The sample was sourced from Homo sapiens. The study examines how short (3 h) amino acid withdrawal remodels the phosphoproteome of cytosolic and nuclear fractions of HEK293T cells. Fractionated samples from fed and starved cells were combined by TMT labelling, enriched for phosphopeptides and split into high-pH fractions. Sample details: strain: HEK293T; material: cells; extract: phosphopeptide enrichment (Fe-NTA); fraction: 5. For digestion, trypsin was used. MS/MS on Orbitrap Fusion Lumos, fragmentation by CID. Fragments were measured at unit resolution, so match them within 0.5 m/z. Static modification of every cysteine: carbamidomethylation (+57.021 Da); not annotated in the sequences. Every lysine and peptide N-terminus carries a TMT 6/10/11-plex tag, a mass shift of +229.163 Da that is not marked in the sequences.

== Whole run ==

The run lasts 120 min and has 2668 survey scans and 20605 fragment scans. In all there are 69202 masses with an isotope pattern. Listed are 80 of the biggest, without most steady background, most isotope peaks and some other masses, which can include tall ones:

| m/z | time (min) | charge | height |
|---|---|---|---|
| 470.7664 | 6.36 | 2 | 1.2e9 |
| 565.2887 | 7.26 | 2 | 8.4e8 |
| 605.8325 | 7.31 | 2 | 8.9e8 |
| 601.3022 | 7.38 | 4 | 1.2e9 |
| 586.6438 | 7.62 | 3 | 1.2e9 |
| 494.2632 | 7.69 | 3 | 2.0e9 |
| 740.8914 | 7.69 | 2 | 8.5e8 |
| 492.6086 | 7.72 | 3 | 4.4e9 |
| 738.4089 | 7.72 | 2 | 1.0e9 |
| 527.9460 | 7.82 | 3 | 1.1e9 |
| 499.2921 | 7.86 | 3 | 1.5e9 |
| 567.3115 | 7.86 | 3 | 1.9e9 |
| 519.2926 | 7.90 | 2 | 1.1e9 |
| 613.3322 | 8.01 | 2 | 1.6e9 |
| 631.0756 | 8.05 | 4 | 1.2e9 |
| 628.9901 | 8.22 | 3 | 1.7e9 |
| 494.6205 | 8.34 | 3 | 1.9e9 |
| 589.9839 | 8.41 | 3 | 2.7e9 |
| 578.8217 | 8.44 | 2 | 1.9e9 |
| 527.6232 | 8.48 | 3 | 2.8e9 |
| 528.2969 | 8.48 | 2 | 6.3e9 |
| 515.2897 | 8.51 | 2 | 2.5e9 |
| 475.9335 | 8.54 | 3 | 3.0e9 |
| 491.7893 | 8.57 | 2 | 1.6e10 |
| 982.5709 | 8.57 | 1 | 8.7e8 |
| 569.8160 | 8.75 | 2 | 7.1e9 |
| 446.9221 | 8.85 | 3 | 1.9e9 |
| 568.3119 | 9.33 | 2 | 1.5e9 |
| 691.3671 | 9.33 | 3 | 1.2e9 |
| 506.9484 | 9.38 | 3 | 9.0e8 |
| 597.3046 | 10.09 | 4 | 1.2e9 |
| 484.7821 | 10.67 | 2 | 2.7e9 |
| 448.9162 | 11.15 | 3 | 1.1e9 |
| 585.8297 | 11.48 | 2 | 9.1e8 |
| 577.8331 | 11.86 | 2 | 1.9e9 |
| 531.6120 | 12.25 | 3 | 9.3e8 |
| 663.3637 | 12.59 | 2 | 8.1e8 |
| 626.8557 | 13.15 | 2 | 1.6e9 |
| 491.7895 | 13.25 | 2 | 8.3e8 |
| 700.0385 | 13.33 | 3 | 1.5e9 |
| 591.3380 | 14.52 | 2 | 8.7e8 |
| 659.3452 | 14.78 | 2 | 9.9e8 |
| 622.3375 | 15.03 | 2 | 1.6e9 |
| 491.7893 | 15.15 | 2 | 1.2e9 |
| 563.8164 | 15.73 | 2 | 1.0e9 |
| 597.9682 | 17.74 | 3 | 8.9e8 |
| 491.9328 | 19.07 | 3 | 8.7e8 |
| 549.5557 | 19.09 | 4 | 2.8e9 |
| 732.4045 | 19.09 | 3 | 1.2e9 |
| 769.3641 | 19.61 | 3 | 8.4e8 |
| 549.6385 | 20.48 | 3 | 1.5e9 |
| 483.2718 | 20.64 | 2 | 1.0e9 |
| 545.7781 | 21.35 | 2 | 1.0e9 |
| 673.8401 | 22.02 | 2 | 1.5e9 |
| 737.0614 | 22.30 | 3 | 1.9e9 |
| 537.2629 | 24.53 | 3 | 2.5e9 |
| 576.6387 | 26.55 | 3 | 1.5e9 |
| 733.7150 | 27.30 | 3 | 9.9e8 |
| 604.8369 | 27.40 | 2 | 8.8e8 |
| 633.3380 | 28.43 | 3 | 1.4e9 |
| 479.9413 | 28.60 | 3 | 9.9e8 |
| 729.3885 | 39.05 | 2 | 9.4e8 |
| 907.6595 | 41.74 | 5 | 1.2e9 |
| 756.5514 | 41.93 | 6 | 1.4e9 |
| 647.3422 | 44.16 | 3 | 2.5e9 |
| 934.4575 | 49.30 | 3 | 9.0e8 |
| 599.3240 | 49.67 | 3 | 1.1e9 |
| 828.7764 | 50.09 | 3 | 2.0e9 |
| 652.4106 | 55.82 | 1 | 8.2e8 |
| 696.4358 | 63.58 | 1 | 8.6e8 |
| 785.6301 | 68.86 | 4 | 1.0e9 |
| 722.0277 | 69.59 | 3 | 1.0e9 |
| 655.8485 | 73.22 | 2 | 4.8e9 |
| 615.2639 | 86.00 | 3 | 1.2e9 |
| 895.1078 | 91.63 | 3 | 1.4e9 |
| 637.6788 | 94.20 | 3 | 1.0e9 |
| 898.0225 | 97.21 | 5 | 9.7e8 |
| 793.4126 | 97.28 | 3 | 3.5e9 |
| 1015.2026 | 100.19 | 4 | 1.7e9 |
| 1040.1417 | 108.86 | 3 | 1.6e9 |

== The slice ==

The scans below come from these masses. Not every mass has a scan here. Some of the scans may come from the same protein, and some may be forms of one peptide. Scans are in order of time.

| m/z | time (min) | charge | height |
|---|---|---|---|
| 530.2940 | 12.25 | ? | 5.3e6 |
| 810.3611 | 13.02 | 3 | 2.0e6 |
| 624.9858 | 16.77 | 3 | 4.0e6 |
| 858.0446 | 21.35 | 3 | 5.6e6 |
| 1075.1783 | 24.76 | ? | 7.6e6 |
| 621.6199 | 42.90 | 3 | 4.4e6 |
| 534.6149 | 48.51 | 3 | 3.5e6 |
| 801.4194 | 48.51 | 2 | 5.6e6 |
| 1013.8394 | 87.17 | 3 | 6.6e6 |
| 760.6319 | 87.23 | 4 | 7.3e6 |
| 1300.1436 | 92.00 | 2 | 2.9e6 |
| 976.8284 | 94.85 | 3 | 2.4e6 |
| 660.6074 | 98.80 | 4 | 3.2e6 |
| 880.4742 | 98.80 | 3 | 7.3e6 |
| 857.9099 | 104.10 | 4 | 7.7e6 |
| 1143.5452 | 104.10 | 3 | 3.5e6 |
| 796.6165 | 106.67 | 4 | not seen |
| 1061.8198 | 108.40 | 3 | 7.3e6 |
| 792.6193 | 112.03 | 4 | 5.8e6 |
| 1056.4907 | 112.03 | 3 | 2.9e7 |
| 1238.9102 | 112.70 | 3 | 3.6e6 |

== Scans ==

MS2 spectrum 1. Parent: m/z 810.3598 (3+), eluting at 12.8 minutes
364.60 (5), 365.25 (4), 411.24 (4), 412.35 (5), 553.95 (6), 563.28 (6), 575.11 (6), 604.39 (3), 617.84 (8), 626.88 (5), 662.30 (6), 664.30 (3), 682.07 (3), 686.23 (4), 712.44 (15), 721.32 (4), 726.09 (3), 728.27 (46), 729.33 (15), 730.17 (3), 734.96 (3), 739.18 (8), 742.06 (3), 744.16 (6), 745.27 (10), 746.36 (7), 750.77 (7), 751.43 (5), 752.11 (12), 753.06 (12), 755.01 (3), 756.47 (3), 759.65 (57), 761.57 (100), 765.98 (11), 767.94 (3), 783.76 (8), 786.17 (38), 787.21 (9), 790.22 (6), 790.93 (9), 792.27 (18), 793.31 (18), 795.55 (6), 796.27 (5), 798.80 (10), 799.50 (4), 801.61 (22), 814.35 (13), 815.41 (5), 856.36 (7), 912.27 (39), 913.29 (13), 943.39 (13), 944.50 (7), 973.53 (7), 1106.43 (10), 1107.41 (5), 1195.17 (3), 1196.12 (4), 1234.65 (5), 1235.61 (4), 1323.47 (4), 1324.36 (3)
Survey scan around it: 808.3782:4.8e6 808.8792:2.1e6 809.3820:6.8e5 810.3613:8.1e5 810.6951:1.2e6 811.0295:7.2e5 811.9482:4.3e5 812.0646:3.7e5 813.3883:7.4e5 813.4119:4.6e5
Fragment ions: 364.60 y6++, 411.24 y3, 662.30 b13++, 728.27 y6, 729.33 y6 isotope, 759.65 y14++, 814.35 b8-H3PO4, 815.41 b8-H3PO4 isotope, 856.36 y7, 912.27 b8, 913.29 b8 isotope, 943.39 y8, 944.50 y8 isotope, 973.53 y20++, 1106.43 y9, 1107.41 y9 isotope, 1234.65 y11, 1235.61 y11 isotope, 1323.47 b13, 1324.36 b13 isotope
Possible peptides: {"SS[+79.9663]AGGGGEPGEGAYSQPGYHVR": "60%", "S[+79.9663]SAGGGGEPGEGAYSQPGYHVR": "40%"}
The site of the modification is ambiguous.
From: Ankyrin repeat domain-containing protein 26 (ANKRD26, Q9UPS8)

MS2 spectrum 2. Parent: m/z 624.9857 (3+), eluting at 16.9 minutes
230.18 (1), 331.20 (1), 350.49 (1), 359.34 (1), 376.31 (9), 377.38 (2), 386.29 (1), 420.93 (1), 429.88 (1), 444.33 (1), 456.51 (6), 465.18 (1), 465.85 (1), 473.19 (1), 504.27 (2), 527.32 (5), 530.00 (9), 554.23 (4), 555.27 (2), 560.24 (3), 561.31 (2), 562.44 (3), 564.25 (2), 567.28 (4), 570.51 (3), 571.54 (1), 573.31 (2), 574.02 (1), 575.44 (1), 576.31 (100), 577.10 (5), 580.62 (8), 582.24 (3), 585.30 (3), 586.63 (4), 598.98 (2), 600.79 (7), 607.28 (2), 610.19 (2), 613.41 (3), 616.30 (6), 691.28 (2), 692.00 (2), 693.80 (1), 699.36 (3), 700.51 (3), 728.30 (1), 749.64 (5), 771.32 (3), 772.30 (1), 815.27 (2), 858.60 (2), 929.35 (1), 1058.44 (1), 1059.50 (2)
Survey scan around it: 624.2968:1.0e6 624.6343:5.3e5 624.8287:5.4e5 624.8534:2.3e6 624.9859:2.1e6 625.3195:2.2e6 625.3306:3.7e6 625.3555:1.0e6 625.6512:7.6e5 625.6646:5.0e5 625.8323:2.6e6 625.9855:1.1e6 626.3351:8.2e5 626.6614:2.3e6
Fragment ions: 376.31 y1, 377.38 y1 isotope, 530.00 b9++, 564.25 b10-H2O++, 573.31 b10++, 771.32 b6, 772.30 b6 isotope
Possible peptides: {"ASIQAASAESS[+79.9663]GQK": "65%", "ASIQAASAES[+79.9663]SGQK": "25%"}
The site of the modification is ambiguous.
From: Deoxynucleotidyltransferase terminal-interacting protein 2 (DNTTIP2, Q5QJE6)

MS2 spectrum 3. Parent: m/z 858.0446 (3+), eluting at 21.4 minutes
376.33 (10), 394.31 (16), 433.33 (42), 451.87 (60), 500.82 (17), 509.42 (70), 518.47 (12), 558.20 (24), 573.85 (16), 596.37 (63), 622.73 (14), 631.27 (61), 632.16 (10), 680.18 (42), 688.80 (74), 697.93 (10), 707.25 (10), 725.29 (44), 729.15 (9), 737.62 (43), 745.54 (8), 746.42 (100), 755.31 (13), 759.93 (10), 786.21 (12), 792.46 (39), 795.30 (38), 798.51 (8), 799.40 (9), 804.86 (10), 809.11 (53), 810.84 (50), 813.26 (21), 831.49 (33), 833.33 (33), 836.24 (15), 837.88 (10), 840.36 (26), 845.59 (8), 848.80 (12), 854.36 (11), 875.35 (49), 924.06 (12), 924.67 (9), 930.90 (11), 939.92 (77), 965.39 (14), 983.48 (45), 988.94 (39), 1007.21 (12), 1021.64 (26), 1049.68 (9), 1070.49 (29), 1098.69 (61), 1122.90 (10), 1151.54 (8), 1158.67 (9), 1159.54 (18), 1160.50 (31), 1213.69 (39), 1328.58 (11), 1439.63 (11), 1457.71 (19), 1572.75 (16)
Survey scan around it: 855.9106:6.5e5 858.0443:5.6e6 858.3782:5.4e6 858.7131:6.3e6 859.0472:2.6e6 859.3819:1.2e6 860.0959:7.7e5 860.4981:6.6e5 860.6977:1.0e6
Fragment ions: 376.33 y1, 394.31 b3-H3PO4++, 433.33 y2, 451.87 b4-H3PO4++, 500.82 b4++, 509.42 b5-H3PO4++, 558.20 b5++, 573.85 b6-H3PO4++, 596.37 y3, 622.73 b6++, 631.27 b7-H3PO4++, 680.18 b7++, 688.80 b8-H3PO4++, 725.29 y4, 737.62 b8++, 746.42 b9-H3PO4++, 795.30 b9++, 810.84 b10-H3PO4++, 854.36 y5, 875.35 b11-H3PO4++, 924.67 b11++, 939.92 b12-H3PO4++, 983.48 y6, 988.94 b12++, 1021.64 b13-H3PO4++, 1070.49 b13++, 1098.69 y7 or b14++, 1213.69 y8, 1328.58 y9, 1457.71 y10, 1572.75 y11
Possible peptides: {"KMS[+79.9663]DDEDDDEEEYGK": "99%"}
From: Transcription elongation factor SPT6 (SUPT6H, Q7KZ85)

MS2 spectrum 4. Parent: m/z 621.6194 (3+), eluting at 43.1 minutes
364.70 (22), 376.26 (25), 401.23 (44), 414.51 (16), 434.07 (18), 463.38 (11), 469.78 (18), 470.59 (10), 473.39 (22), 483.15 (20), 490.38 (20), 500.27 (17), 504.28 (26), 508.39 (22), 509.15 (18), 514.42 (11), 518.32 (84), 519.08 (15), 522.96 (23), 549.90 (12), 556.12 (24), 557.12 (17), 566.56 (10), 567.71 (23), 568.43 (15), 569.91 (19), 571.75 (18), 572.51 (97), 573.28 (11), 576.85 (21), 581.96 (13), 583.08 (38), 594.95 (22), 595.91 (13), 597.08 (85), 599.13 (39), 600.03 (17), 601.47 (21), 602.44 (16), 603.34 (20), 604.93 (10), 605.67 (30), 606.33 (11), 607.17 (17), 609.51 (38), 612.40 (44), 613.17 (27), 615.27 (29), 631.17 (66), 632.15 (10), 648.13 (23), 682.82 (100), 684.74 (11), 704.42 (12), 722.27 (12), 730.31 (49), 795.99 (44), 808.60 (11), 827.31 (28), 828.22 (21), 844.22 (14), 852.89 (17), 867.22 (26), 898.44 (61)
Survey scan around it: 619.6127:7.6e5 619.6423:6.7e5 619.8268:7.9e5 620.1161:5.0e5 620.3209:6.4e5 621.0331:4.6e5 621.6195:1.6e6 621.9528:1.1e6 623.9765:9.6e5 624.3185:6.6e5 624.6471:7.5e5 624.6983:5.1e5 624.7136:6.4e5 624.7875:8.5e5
Fragment ions: 401.23 y3, 483.15 y7++ or b3-NH3, 500.27 b3, 518.32 b8++, 599.13 y5-H3PO4, 600.03 y5-H3PO4 isotope, 631.17 b4, 632.15 b4 isotope, 730.31 y6-H3PO4, 795.99 b13-H3PO4++, 827.31 b6, 898.44 b7
Possible peptides: {"NVGMPVAHMES[+79.9663]PER": "99%"}
From: Ankyrin repeat domain-containing protein 26 (ANKRD26, Q9UPS8)

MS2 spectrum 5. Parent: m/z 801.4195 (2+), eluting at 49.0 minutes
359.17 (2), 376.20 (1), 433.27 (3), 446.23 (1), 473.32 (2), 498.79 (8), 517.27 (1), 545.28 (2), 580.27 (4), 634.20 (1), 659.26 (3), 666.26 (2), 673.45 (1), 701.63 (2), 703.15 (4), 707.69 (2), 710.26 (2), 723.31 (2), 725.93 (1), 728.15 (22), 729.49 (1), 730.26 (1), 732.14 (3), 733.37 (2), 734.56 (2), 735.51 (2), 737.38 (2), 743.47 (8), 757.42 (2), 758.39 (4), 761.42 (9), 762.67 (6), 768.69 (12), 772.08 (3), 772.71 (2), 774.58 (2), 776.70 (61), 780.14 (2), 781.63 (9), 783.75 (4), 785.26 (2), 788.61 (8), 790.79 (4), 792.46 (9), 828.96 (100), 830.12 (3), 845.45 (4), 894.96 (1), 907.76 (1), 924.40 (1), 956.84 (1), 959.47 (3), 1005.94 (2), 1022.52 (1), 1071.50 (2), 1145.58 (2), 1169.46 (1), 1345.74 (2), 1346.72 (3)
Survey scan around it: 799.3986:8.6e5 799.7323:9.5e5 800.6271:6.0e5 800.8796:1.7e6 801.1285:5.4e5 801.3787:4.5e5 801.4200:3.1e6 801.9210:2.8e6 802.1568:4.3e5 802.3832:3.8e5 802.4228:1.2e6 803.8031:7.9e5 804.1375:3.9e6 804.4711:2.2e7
Fragment ions: 433.27 y2, 545.28 b3, 580.27 y3, 659.26 b4, 728.15 b5-H3PO4, 758.39 y5-H2O, 776.70 y5, 792.46 p-H2O++, 845.45 y6-H3PO4, 924.40 b7-H3PO4, 959.47 y7-H3PO4, 1071.50 b8-H3PO4, 1145.58 y9-H3PO4
Possible peptides: {"ESVNS[+79.9663]PVFGK": "99%"}
From: Ankyrin repeat domain-containing protein 26 (ANKRD26, Q9UPS8)

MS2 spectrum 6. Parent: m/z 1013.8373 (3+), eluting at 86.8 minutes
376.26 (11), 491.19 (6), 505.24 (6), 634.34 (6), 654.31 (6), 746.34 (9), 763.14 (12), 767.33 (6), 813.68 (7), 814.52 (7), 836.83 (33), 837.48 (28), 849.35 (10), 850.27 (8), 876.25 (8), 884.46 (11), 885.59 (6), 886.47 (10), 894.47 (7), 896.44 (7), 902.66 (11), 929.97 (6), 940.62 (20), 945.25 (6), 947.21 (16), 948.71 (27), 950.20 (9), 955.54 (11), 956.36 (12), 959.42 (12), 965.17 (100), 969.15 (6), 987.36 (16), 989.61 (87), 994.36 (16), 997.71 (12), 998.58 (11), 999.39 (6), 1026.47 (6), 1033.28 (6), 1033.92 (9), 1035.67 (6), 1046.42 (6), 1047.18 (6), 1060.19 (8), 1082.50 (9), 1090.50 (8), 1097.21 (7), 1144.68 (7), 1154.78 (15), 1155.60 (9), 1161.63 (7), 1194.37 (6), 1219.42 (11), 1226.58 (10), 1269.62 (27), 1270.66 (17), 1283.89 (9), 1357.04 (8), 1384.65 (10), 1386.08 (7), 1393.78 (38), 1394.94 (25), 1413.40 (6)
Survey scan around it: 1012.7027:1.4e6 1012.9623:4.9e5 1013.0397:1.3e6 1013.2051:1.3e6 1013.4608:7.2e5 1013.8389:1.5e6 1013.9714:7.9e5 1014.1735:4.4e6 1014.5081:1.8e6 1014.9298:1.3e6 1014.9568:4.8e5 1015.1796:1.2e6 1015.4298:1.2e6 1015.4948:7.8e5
Fragment ions: 376.26 y1, 491.19 b2, 505.24 y2, 634.34 y3, 654.31 b3, 746.34 y4-NH3, 763.14 y4, 767.33 b4, 836.83 y11-H3PO4++, 849.35 b10++, 894.47 y12-H3PO4++, 896.44 b5, 948.71 b12-H3PO4++, 997.71 b12++, 1033.92 b14-H3PO4++, 1046.42 y7, 1047.18 b13++, 1082.50 b14++, 1090.50 b15-H3PO4++, 1144.68 y16-H3PO4++, 1154.78 b16-H3PO4++ or b7, 1219.42 b17-H3PO4++, 1269.62 b8, 1270.66 b8 isotope, 1283.89 b18-H3PO4++
Possible peptides: {"NFYLEEEDKAS[+79.9663]EVAIEEEK": "99%"}
From: Deoxynucleotidyltransferase terminal-interacting protein 2 (DNTTIP2, Q5QJE6)

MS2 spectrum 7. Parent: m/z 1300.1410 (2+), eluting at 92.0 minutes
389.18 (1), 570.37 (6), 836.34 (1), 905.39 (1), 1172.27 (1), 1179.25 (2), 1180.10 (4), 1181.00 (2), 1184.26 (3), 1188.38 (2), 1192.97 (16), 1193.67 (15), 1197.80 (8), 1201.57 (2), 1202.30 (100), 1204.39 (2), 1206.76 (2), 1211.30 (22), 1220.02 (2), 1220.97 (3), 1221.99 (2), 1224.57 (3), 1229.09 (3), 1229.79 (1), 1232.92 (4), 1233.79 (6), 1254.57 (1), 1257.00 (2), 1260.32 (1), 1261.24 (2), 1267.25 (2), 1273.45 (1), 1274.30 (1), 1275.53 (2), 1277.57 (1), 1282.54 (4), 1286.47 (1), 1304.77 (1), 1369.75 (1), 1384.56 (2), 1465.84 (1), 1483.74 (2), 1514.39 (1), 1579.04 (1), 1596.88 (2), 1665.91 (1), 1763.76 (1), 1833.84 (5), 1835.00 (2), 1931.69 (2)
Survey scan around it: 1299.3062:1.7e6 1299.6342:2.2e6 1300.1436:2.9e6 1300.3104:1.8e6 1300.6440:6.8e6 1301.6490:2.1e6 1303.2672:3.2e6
Fragment ions: 570.37 b3-H3PO4, 905.39 b6-H3PO4, 1197.80 y11, 1202.30 a8, 1304.77 b10-H3PO4, 1483.74 y14, 1596.88 y15, 1665.91 y16-H3PO4, 1833.84 y18-H3PO4
Possible peptides: {"TRT[+79.9663]PAS[+79.9663]INATPANINLADLTR": "70%", "T[+79.9663]RTPAS[+79.9663]INATPANINLADLTR": "15%"}
The site of the modification is ambiguous.
From: Transcription elongation factor SPT6 (SUPT6H, Q7KZ85)

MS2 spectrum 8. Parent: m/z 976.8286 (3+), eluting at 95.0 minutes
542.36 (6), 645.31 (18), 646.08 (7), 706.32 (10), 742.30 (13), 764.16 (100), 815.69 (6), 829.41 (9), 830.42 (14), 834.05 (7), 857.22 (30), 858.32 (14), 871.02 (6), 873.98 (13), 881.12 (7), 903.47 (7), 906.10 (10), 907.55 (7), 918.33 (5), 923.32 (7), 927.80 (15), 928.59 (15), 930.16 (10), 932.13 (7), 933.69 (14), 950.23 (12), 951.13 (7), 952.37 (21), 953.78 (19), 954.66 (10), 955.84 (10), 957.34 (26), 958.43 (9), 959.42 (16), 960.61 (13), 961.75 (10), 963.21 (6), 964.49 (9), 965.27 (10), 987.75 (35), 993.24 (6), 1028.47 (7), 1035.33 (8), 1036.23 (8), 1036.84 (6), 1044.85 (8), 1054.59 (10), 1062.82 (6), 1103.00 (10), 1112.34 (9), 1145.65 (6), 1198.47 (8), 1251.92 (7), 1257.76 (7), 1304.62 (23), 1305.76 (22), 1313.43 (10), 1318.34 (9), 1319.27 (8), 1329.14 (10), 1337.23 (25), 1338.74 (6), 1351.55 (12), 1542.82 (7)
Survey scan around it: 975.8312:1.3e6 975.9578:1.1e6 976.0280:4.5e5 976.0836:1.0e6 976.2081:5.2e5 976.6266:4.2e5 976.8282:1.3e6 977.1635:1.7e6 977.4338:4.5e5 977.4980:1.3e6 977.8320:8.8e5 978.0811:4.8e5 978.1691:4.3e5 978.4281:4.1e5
Fragment ions: 542.36 b3, 645.31 b9++, 706.32 y6, 742.30 b5, 764.16 b12-H3PO4++, 829.41 y22+++ or a6, 857.22 b6, 858.32 b6 isotope, 906.10 y8 or y17-H3PO4++, 963.21 b16-H3PO4++, 987.75 y18-H3PO4++, 1035.33 y9, 1044.85 y19-H3PO4++, 1103.00 b18-H2O++, 1112.34 b18++, 1313.43 b22++
Possible peptides: {"VNVTVDYIRPAS[+79.9663]PATETVPAFSER": "98%"}
From: Staphylococcal nuclease domain-containing protein 1 (SND1, Q7KZF4)

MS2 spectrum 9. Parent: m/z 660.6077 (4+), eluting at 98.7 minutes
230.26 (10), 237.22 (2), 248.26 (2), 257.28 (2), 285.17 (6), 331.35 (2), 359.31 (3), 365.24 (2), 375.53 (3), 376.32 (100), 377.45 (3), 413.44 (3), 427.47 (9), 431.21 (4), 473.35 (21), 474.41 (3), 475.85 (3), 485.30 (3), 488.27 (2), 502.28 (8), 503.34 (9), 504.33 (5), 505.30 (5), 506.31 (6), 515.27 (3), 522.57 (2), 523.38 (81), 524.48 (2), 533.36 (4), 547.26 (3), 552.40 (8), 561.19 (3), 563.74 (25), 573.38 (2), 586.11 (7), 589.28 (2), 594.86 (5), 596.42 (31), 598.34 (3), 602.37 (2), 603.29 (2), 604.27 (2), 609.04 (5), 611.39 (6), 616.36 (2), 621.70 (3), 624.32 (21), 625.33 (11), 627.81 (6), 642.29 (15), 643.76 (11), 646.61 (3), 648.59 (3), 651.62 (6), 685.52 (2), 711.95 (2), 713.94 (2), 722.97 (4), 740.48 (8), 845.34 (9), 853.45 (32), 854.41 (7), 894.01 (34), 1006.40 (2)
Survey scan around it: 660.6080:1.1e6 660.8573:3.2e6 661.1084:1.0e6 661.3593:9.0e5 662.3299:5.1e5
Fragment ions: 376.32 y1, 377.45 y1 isotope, 427.47 b7++, 473.35 y2, 474.41 y2 isotope, 515.27 b3, 598.34 y9-H3PO4++, 740.48 b6, 845.34 y13++ or y14-H3PO4++, 853.45 b7, 854.41 b7 isotope, 894.01 y14++
Possible peptides: {"VDAAPGIPPAVESIQDS[+79.9663]PLPK": "95%"}
From: Tubulin-specific chaperone C (TBCC, Q15814)

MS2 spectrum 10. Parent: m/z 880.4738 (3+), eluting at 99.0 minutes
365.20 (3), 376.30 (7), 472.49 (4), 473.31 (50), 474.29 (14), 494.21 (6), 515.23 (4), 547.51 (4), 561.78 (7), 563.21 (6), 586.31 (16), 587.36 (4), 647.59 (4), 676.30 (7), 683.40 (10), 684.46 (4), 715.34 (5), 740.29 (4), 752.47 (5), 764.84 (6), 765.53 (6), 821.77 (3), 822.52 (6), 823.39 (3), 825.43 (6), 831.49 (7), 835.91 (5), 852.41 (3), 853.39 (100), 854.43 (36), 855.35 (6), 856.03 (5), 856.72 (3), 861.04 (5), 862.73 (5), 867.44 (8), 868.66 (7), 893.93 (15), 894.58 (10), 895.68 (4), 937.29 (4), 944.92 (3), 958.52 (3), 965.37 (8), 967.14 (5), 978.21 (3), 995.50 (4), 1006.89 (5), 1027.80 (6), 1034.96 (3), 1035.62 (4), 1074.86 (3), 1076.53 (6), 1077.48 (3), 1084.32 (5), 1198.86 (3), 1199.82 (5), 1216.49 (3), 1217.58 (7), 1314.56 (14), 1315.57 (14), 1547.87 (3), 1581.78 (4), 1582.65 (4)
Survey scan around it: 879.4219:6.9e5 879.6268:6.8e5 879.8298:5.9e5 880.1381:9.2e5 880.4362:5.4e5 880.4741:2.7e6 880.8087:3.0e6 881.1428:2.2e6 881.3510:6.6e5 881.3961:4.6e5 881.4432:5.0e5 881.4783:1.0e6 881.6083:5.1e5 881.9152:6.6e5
Same neutral mass as scan 9, at another charge and at about the same time. The peaks in common include scan 9's b3, b6, b7, y1, y2 and y14++.
Fragment ions: 376.30 y1, 473.31 y2, 474.29 y2 isotope, 515.23 b3, 586.31 y3 or b4, 683.40 y4 or b5, 740.29 b6, 853.39 b7, 854.43 b7 isotope, 867.44 y6-H3PO4, 893.93 y14++, 965.37 y6, 995.50 y7-H3PO4, 1034.96 b19-H3PO4++, 1076.53 y7-NH3, 1077.48 y7-NH3 isotope, 1217.58 b11
Possible peptides: {"VDAAPGIPPAVESIQDS[+79.9663]PLPK": "98%"}
From: Tubulin-specific chaperone C (TBCC, Q15814)

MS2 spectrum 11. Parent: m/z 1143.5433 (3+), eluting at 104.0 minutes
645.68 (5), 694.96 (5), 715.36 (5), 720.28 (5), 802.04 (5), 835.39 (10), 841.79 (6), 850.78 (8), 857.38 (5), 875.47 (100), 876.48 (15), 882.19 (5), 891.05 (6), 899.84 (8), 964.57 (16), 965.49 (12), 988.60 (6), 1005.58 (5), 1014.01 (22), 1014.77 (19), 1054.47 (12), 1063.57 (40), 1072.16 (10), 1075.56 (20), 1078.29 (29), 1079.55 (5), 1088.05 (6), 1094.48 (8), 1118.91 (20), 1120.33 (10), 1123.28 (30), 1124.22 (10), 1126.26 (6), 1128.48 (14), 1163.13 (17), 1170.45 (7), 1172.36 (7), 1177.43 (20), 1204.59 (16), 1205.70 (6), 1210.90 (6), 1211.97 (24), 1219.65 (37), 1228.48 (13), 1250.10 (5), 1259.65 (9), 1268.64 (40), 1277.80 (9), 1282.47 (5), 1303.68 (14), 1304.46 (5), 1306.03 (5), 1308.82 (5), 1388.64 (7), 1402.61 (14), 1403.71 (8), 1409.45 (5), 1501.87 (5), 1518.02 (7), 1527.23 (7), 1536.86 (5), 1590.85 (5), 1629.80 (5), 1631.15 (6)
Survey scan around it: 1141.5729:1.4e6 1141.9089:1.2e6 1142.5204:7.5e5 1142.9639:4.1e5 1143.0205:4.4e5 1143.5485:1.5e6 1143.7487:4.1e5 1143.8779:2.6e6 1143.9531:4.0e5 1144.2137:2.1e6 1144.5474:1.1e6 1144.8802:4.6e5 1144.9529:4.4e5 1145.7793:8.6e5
Fragment ions: 645.68 b9-H3PO4++, 720.28 b4, 835.39 b5, 850.78 b12-H3PO4++, 857.38 y6-H2O, 875.47 y6, 876.48 y6 isotope, 899.84 b12++, 964.57 b13++, 988.60 y7, 1014.01 b14++, 1054.47 b15-H2O++, 1063.57 b15++, 1075.56 y8, 1078.29 y17++, 1128.48 b17-H3PO4++, 1170.45 y19-H3PO4++, 1177.43 b17++, 1204.59 y9, 1205.70 y9 isotope, 1211.97 b18-H2O++, 1219.65 y19++, 1228.48 b19-H3PO4++, 1268.64 b19-H2O++, 1277.80 b19++, 1303.68 y10, 1306.03 y21-H3PO4++, 1388.64 b9, 1402.61 y11, 1403.71 y11 isotope, 1501.87 y12, 1527.23 b24++
Possible peptides: {"TLFEDRDS[+79.9663]DS[+79.9663]QDEVVVESLPTTSIK": "95%"}
From: Ankyrin repeat domain-containing protein 26 (ANKRD26, Q9UPS8)

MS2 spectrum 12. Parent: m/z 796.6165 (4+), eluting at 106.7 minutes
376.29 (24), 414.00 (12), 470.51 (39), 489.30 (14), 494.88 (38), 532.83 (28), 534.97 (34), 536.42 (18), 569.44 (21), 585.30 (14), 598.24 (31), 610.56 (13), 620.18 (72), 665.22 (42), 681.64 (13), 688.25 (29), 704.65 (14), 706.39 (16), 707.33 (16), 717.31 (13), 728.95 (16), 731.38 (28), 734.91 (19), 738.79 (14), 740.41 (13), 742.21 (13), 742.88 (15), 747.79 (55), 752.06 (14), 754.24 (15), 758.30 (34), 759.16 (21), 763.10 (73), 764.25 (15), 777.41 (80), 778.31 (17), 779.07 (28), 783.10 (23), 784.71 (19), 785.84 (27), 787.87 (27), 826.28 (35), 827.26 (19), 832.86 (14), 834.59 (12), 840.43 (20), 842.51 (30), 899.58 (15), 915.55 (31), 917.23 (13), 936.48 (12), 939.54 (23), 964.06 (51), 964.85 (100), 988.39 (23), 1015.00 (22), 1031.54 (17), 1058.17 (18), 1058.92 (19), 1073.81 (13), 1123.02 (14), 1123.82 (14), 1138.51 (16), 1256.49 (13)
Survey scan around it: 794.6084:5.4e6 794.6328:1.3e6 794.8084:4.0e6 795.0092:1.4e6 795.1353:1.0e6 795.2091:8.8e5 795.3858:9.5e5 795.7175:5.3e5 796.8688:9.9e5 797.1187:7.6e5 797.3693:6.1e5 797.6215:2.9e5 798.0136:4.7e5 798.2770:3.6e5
Fragment ions: 494.88 y8++, 585.30 y9++, 598.24 b4, 665.22 y5, 742.21 y13++, 778.31 y6, 826.28 b6, 827.26 b6 isotope, 842.51 y15++, 939.54 b7, 964.85 y17++, 988.39 y8, 1015.00 y18++, 1058.92 y19++, 1123.02 y20++, 1256.49 b10
Possible peptides: {"PSPSPMIESTPM[+15.9949]SIAGDAT[+79.9663]PLLDEMDR": "70%", "PSPSPMIEST[+79.9663]PM[+15.9949]SIAGDATPLLDEMDR": "10%", "PSPSPMIES[+79.9663]TPM[+15.9949]SIAGDATPLLDEMDR": "5%", "PSPSPMIESTPM[+15.9949]S[+79.9663]IAGDATPLLDEMDR": "5%"}
The site of the modification is ambiguous.
From: Transcription elongation factor SPT6 (SUPT6H, Q7KZ85)

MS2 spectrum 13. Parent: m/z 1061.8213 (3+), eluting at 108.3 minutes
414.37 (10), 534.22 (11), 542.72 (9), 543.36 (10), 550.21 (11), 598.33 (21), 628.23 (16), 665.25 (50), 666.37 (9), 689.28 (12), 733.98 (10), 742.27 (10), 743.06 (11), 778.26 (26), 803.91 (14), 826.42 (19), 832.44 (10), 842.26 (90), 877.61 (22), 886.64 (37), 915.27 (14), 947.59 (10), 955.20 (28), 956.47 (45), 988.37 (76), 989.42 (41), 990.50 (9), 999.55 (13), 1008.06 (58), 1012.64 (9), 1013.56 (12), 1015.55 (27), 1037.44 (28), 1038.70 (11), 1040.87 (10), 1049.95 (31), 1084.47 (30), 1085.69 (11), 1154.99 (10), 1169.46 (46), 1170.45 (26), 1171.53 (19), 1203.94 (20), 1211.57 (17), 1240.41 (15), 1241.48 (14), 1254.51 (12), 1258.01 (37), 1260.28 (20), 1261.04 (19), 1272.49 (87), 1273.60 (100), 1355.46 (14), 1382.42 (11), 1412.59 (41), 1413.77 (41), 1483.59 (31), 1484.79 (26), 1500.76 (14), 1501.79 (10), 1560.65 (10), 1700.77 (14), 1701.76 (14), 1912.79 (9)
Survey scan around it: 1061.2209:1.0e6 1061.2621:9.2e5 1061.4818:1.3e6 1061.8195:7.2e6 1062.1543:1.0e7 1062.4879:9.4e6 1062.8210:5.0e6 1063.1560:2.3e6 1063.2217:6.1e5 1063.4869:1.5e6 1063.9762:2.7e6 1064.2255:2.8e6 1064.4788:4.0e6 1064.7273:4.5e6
Fragment ions: 414.37 b2, 550.21 y4, 598.33 b4, 665.25 y5, 666.37 y5 isotope, 742.27 y13++, 778.26 y6, 842.26 b6 or y15++, 877.61 b15-H2O++, 886.64 b15++, 915.27 b16++, 956.47 y17++, 988.37 y8, 989.42 y8 isotope, 1008.06 b18++, 1084.47 b8, 1154.99 b21-H3PO4++, 1169.46 y9, 1170.45 y9 isotope, 1203.94 b21++, 1211.57 b22-H3PO4++, 1240.41 y10, 1241.48 y10 isotope, 1254.51 b10-H2O, 1260.28 b22++, 1272.49 b10, 1355.46 y11, 1382.42 b24++, 1412.59 y12, 1413.77 y12 isotope, 1483.59 y13, 1484.79 y13 isotope, 1500.76 b12, 1501.79 b12 isotope, 1700.77 b14, 1701.76 b14 isotope
Possible peptides: {"PSPSPM[+15.9949]IESTPMSIAGDAT[+79.9663]PLLDEMDR": "98%"}
From: Transcription elongation factor SPT6 (SUPT6H, Q7KZ85)

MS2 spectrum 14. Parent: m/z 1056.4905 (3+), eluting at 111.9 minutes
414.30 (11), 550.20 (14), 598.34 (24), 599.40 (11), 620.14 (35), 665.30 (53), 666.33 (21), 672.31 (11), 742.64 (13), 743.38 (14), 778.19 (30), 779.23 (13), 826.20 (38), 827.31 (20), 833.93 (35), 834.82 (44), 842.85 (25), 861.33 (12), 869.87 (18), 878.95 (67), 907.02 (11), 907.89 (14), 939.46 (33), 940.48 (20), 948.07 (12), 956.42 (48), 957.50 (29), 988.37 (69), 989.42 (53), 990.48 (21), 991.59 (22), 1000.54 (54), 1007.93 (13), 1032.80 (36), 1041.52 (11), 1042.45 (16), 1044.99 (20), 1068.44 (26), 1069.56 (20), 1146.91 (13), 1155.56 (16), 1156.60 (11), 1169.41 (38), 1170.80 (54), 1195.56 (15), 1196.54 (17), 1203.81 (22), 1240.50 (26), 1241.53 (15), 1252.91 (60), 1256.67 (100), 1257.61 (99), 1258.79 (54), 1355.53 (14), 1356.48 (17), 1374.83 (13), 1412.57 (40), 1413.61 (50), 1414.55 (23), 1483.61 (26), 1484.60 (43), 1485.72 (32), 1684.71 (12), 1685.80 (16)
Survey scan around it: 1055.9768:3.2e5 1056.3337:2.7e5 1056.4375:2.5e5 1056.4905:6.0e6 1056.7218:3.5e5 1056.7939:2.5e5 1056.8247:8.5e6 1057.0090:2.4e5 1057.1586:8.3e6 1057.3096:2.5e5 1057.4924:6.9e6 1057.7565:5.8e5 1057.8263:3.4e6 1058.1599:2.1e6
Relative to scan 13, this peptide measures about 15.99 Da lighter. The peaks in common include that scan's y8, y9, y10, y11, y12, y13, y13++ and y17++. Shifted by that mass, divided by the ion's charge: that scan's b8 to 1068.44, b10 to 1256.67, b12 to 1484.60, b14 to 1684.71, b16++ to 907.02.
Fragment ions: 414.30 b2, 550.20 y4, 598.34 b4, 599.40 b4 isotope, 665.30 y5, 666.33 y5 isotope, 742.64 y13++, 778.19 y6, 779.23 y6 isotope, 826.20 b6, 827.31 b6 isotope, 842.85 b14++ or y15++, 907.02 b16++, 907.89 y16++, 939.46 b7, 940.48 b7 isotope, 956.42 y17++, 988.37 y8, 989.42 y8 isotope, 1041.52 b19-H3PO4++ or y19-H2O++, 1068.44 b8, 1069.56 b8 isotope, 1146.91 b21-H3PO4++, 1155.56 b9, 1156.60 b9 isotope, 1169.41 y9, 1195.56 b21++, 1240.50 y10, 1241.53 y10 isotope, 1256.67 b10, 1257.61 b10 isotope, 1355.53 y11, 1412.57 y12, 1483.61 y13, 1484.60 b12, 1485.72 b12 isotope, 1684.71 b14, 1685.80 b14 isotope
Possible peptides: {"PSPSPMIESTPMSIAGDAT[+79.9663]PLLDEMDR": "98%"}
From: Transcription elongation factor SPT6 (SUPT6H, Q7KZ85)

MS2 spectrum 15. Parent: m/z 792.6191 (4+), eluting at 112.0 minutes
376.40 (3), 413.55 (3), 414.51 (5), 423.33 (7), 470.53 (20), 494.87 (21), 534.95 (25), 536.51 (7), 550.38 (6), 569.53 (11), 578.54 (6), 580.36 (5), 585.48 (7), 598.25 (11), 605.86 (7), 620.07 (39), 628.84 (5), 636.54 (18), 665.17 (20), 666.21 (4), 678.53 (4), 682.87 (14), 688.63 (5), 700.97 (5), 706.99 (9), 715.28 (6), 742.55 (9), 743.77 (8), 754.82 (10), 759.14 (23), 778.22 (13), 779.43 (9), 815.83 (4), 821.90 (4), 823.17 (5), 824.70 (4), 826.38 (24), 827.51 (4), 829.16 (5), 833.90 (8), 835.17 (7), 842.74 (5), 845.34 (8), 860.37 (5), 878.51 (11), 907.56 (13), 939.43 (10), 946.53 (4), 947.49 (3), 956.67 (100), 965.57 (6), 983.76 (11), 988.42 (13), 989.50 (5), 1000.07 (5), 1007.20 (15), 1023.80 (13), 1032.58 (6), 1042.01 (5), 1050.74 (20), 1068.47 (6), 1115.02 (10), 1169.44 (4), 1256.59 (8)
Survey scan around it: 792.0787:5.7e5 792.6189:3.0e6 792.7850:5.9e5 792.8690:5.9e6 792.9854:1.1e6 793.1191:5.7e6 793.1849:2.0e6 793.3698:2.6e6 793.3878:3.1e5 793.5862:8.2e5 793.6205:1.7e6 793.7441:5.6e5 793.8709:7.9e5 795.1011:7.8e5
The same neutral mass as scan 14, in a different charge state and at about the same time. The peaks in common include that scan's b8, b10, y5, y6, y8, y9, y13++ and y17++.
Fragment ions: 494.87 y8++, 534.95 b8++, 598.25 b4, 665.17 y5, 666.21 y5 isotope, 706.99 y12++, 742.55 y13++, 778.22 y6, 826.38 b6, 827.51 b6 isotope, 878.51 b15++, 939.43 b7, 956.67 y17++, 988.42 y8, 989.50 y8 isotope, 1000.07 b18++, 1007.20 y18++, 1050.74 y19++, 1068.47 b8, 1115.02 y20++, 1169.44 y9, 1256.59 b10
Possible peptides: {"PSPSPMIESTPMSIAGDAT[+79.9663]PLLDEMDR": "98%"}
From: Transcription elongation factor SPT6 (SUPT6H, Q7KZ85)

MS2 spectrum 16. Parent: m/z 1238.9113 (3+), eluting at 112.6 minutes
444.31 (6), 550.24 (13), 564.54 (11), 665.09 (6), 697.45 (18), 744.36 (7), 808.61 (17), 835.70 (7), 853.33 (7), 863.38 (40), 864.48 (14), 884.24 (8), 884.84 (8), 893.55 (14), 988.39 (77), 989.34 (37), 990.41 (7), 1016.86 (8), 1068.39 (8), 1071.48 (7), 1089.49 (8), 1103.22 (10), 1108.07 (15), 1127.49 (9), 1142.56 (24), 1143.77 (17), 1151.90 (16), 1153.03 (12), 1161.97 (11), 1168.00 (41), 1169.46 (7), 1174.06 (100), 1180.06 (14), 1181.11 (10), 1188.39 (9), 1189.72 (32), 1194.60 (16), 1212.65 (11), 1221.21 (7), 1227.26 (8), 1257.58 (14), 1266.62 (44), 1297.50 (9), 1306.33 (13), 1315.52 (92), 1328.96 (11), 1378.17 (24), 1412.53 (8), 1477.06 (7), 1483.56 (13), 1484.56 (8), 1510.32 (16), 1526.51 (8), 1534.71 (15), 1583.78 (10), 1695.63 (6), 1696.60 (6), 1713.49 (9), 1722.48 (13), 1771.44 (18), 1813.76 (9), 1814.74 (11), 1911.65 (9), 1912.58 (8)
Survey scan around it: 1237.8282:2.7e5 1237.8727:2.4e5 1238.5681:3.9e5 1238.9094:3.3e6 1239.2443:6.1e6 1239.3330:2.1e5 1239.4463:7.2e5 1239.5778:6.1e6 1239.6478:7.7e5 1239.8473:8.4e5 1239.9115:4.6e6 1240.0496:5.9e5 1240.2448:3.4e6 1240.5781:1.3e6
Relative to scan 14, this peptide measures about 547.26 Da heavier. Shared peaks include that scan's y4, y5, y8, y9, y12 and y13.
Fragment ions: 444.31 b2, 550.24 y4, 665.09 y5, 697.45 b4, 744.36 b11++, 808.61 b12++, 853.33 b14-H3PO4++, 863.38 b6-H2O, 988.39 y8, 989.34 y8 isotope, 1016.86 b16++, 1071.48 y9-H3PO4, 1103.22 b19-H3PO4++, 1127.49 b8-H2O, 1142.56 y10-H3PO4, 1151.90 b19++, 1169.46 y9, 1257.58 y11-H3PO4, 1315.52 b23-H3PO4++, 1412.53 y12, 1477.06 b26-H3PO4++, 1483.56 y13, 1484.56 y13 isotope, 1534.71 b27-H3PO4++, 1713.49 b29++, 1813.76 y17-H3PO4, 1911.65 y17, 1912.58 y17 isotope
Possible peptides: {"LTPRPSPS[+79.9663]PMIESTPMSIAGDAT[+79.9663]PLLDEMDR": "55%", "LTPRPS[+79.9663]PSPMIESTPMSIAGDAT[+79.9663]PLLDEMDR": "35%"}
The site of the modification is ambiguous.
From: Transcription elongation factor SPT6 (SUPT6H, Q7KZ85)

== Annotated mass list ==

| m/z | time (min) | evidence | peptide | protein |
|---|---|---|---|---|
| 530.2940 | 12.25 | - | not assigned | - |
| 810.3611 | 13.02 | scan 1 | SS[+79.9663]AGGGGEPGEGAYSQPGYHVR (site uncertain) | ANKRD26 |
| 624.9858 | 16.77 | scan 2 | ASIQAASAESS[+79.9663]GQK (site uncertain) | DNTTIP2 |
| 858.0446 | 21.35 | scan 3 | KMS[+79.9663]DDEDDDEEEYGK | SUPT6H |
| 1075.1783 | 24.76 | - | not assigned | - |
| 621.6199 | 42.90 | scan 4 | NVGMPVAHMES[+79.9663]PER | ANKRD26 |
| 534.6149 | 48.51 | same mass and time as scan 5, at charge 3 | ESVNS[+79.9663]PVFGK | ANKRD26 |
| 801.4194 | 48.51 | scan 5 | ESVNS[+79.9663]PVFGK | ANKRD26 |
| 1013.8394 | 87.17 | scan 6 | NFYLEEEDKAS[+79.9663]EVAIEEEK | DNTTIP2 |
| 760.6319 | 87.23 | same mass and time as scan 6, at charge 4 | NFYLEEEDKAS[+79.9663]EVAIEEEK | DNTTIP2 |
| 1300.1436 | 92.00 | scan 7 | TRT[+79.9663]PAS[+79.9663]INATPANINLADLTR (site uncertain) | SUPT6H |
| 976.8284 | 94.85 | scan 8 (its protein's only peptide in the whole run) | VNVTVDYIRPAS[+79.9663]PATETVPAFSER | SND1 (rests on one peptide) |
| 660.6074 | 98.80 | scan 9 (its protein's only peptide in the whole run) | VDAAPGIPPAVESIQDS[+79.9663]PLPK | TBCC (rests on one peptide) |
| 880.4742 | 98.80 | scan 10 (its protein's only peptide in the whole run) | VDAAPGIPPAVESIQDS[+79.9663]PLPK | TBCC (rests on one peptide) |
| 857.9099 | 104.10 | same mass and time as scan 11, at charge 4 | TLFEDRDS[+79.9663]DS[+79.9663]QDEVVVESLPTTSIK | ANKRD26 |
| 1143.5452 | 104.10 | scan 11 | TLFEDRDS[+79.9663]DS[+79.9663]QDEVVVESLPTTSIK | ANKRD26 |
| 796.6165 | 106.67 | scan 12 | PSPSPMIESTPM[+15.9949]SIAGDAT[+79.9663]PLLDEMDR (site uncertain) | SUPT6H |
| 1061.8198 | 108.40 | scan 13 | PSPSPM[+15.9949]IESTPMSIAGDAT[+79.9663]PLLDEMDR | SUPT6H |
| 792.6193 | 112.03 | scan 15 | PSPSPMIESTPMSIAGDAT[+79.9663]PLLDEMDR | SUPT6H |
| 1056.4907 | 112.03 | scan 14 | PSPSPMIESTPMSIAGDAT[+79.9663]PLLDEMDR | SUPT6H |
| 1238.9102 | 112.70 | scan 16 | LTPRPSPS[+79.9663]PMIESTPMSIAGDAT[+79.9663]PLLDEMDR (site uncertain) | SUPT6H |

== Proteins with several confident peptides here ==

- Scans 1, 4, 5 and 11: 4 peptides of Ankyrin repeat domain-containing protein 26 (ANKRD26, Q9UPS8). These scans cover residues 22-43, 305-329, 479-492 and 627-636 of its 1710 residues.
- Scans 2 and 6: 2 peptides of Deoxynucleotidyltransferase terminal-interacting protein 2 (DNTTIP2, Q5QJE6). These scans cover residues 11-24 and 502-520 of its 756 residues.
- Scans 3, 7, 12, 13, 14, 15 and 16: 4 peptides of Transcription elongation factor SPT6 (SUPT6H, Q7KZ85). These scans cover residues 123-137, 1530-1550 and 1696-1726 of its 1726 residues.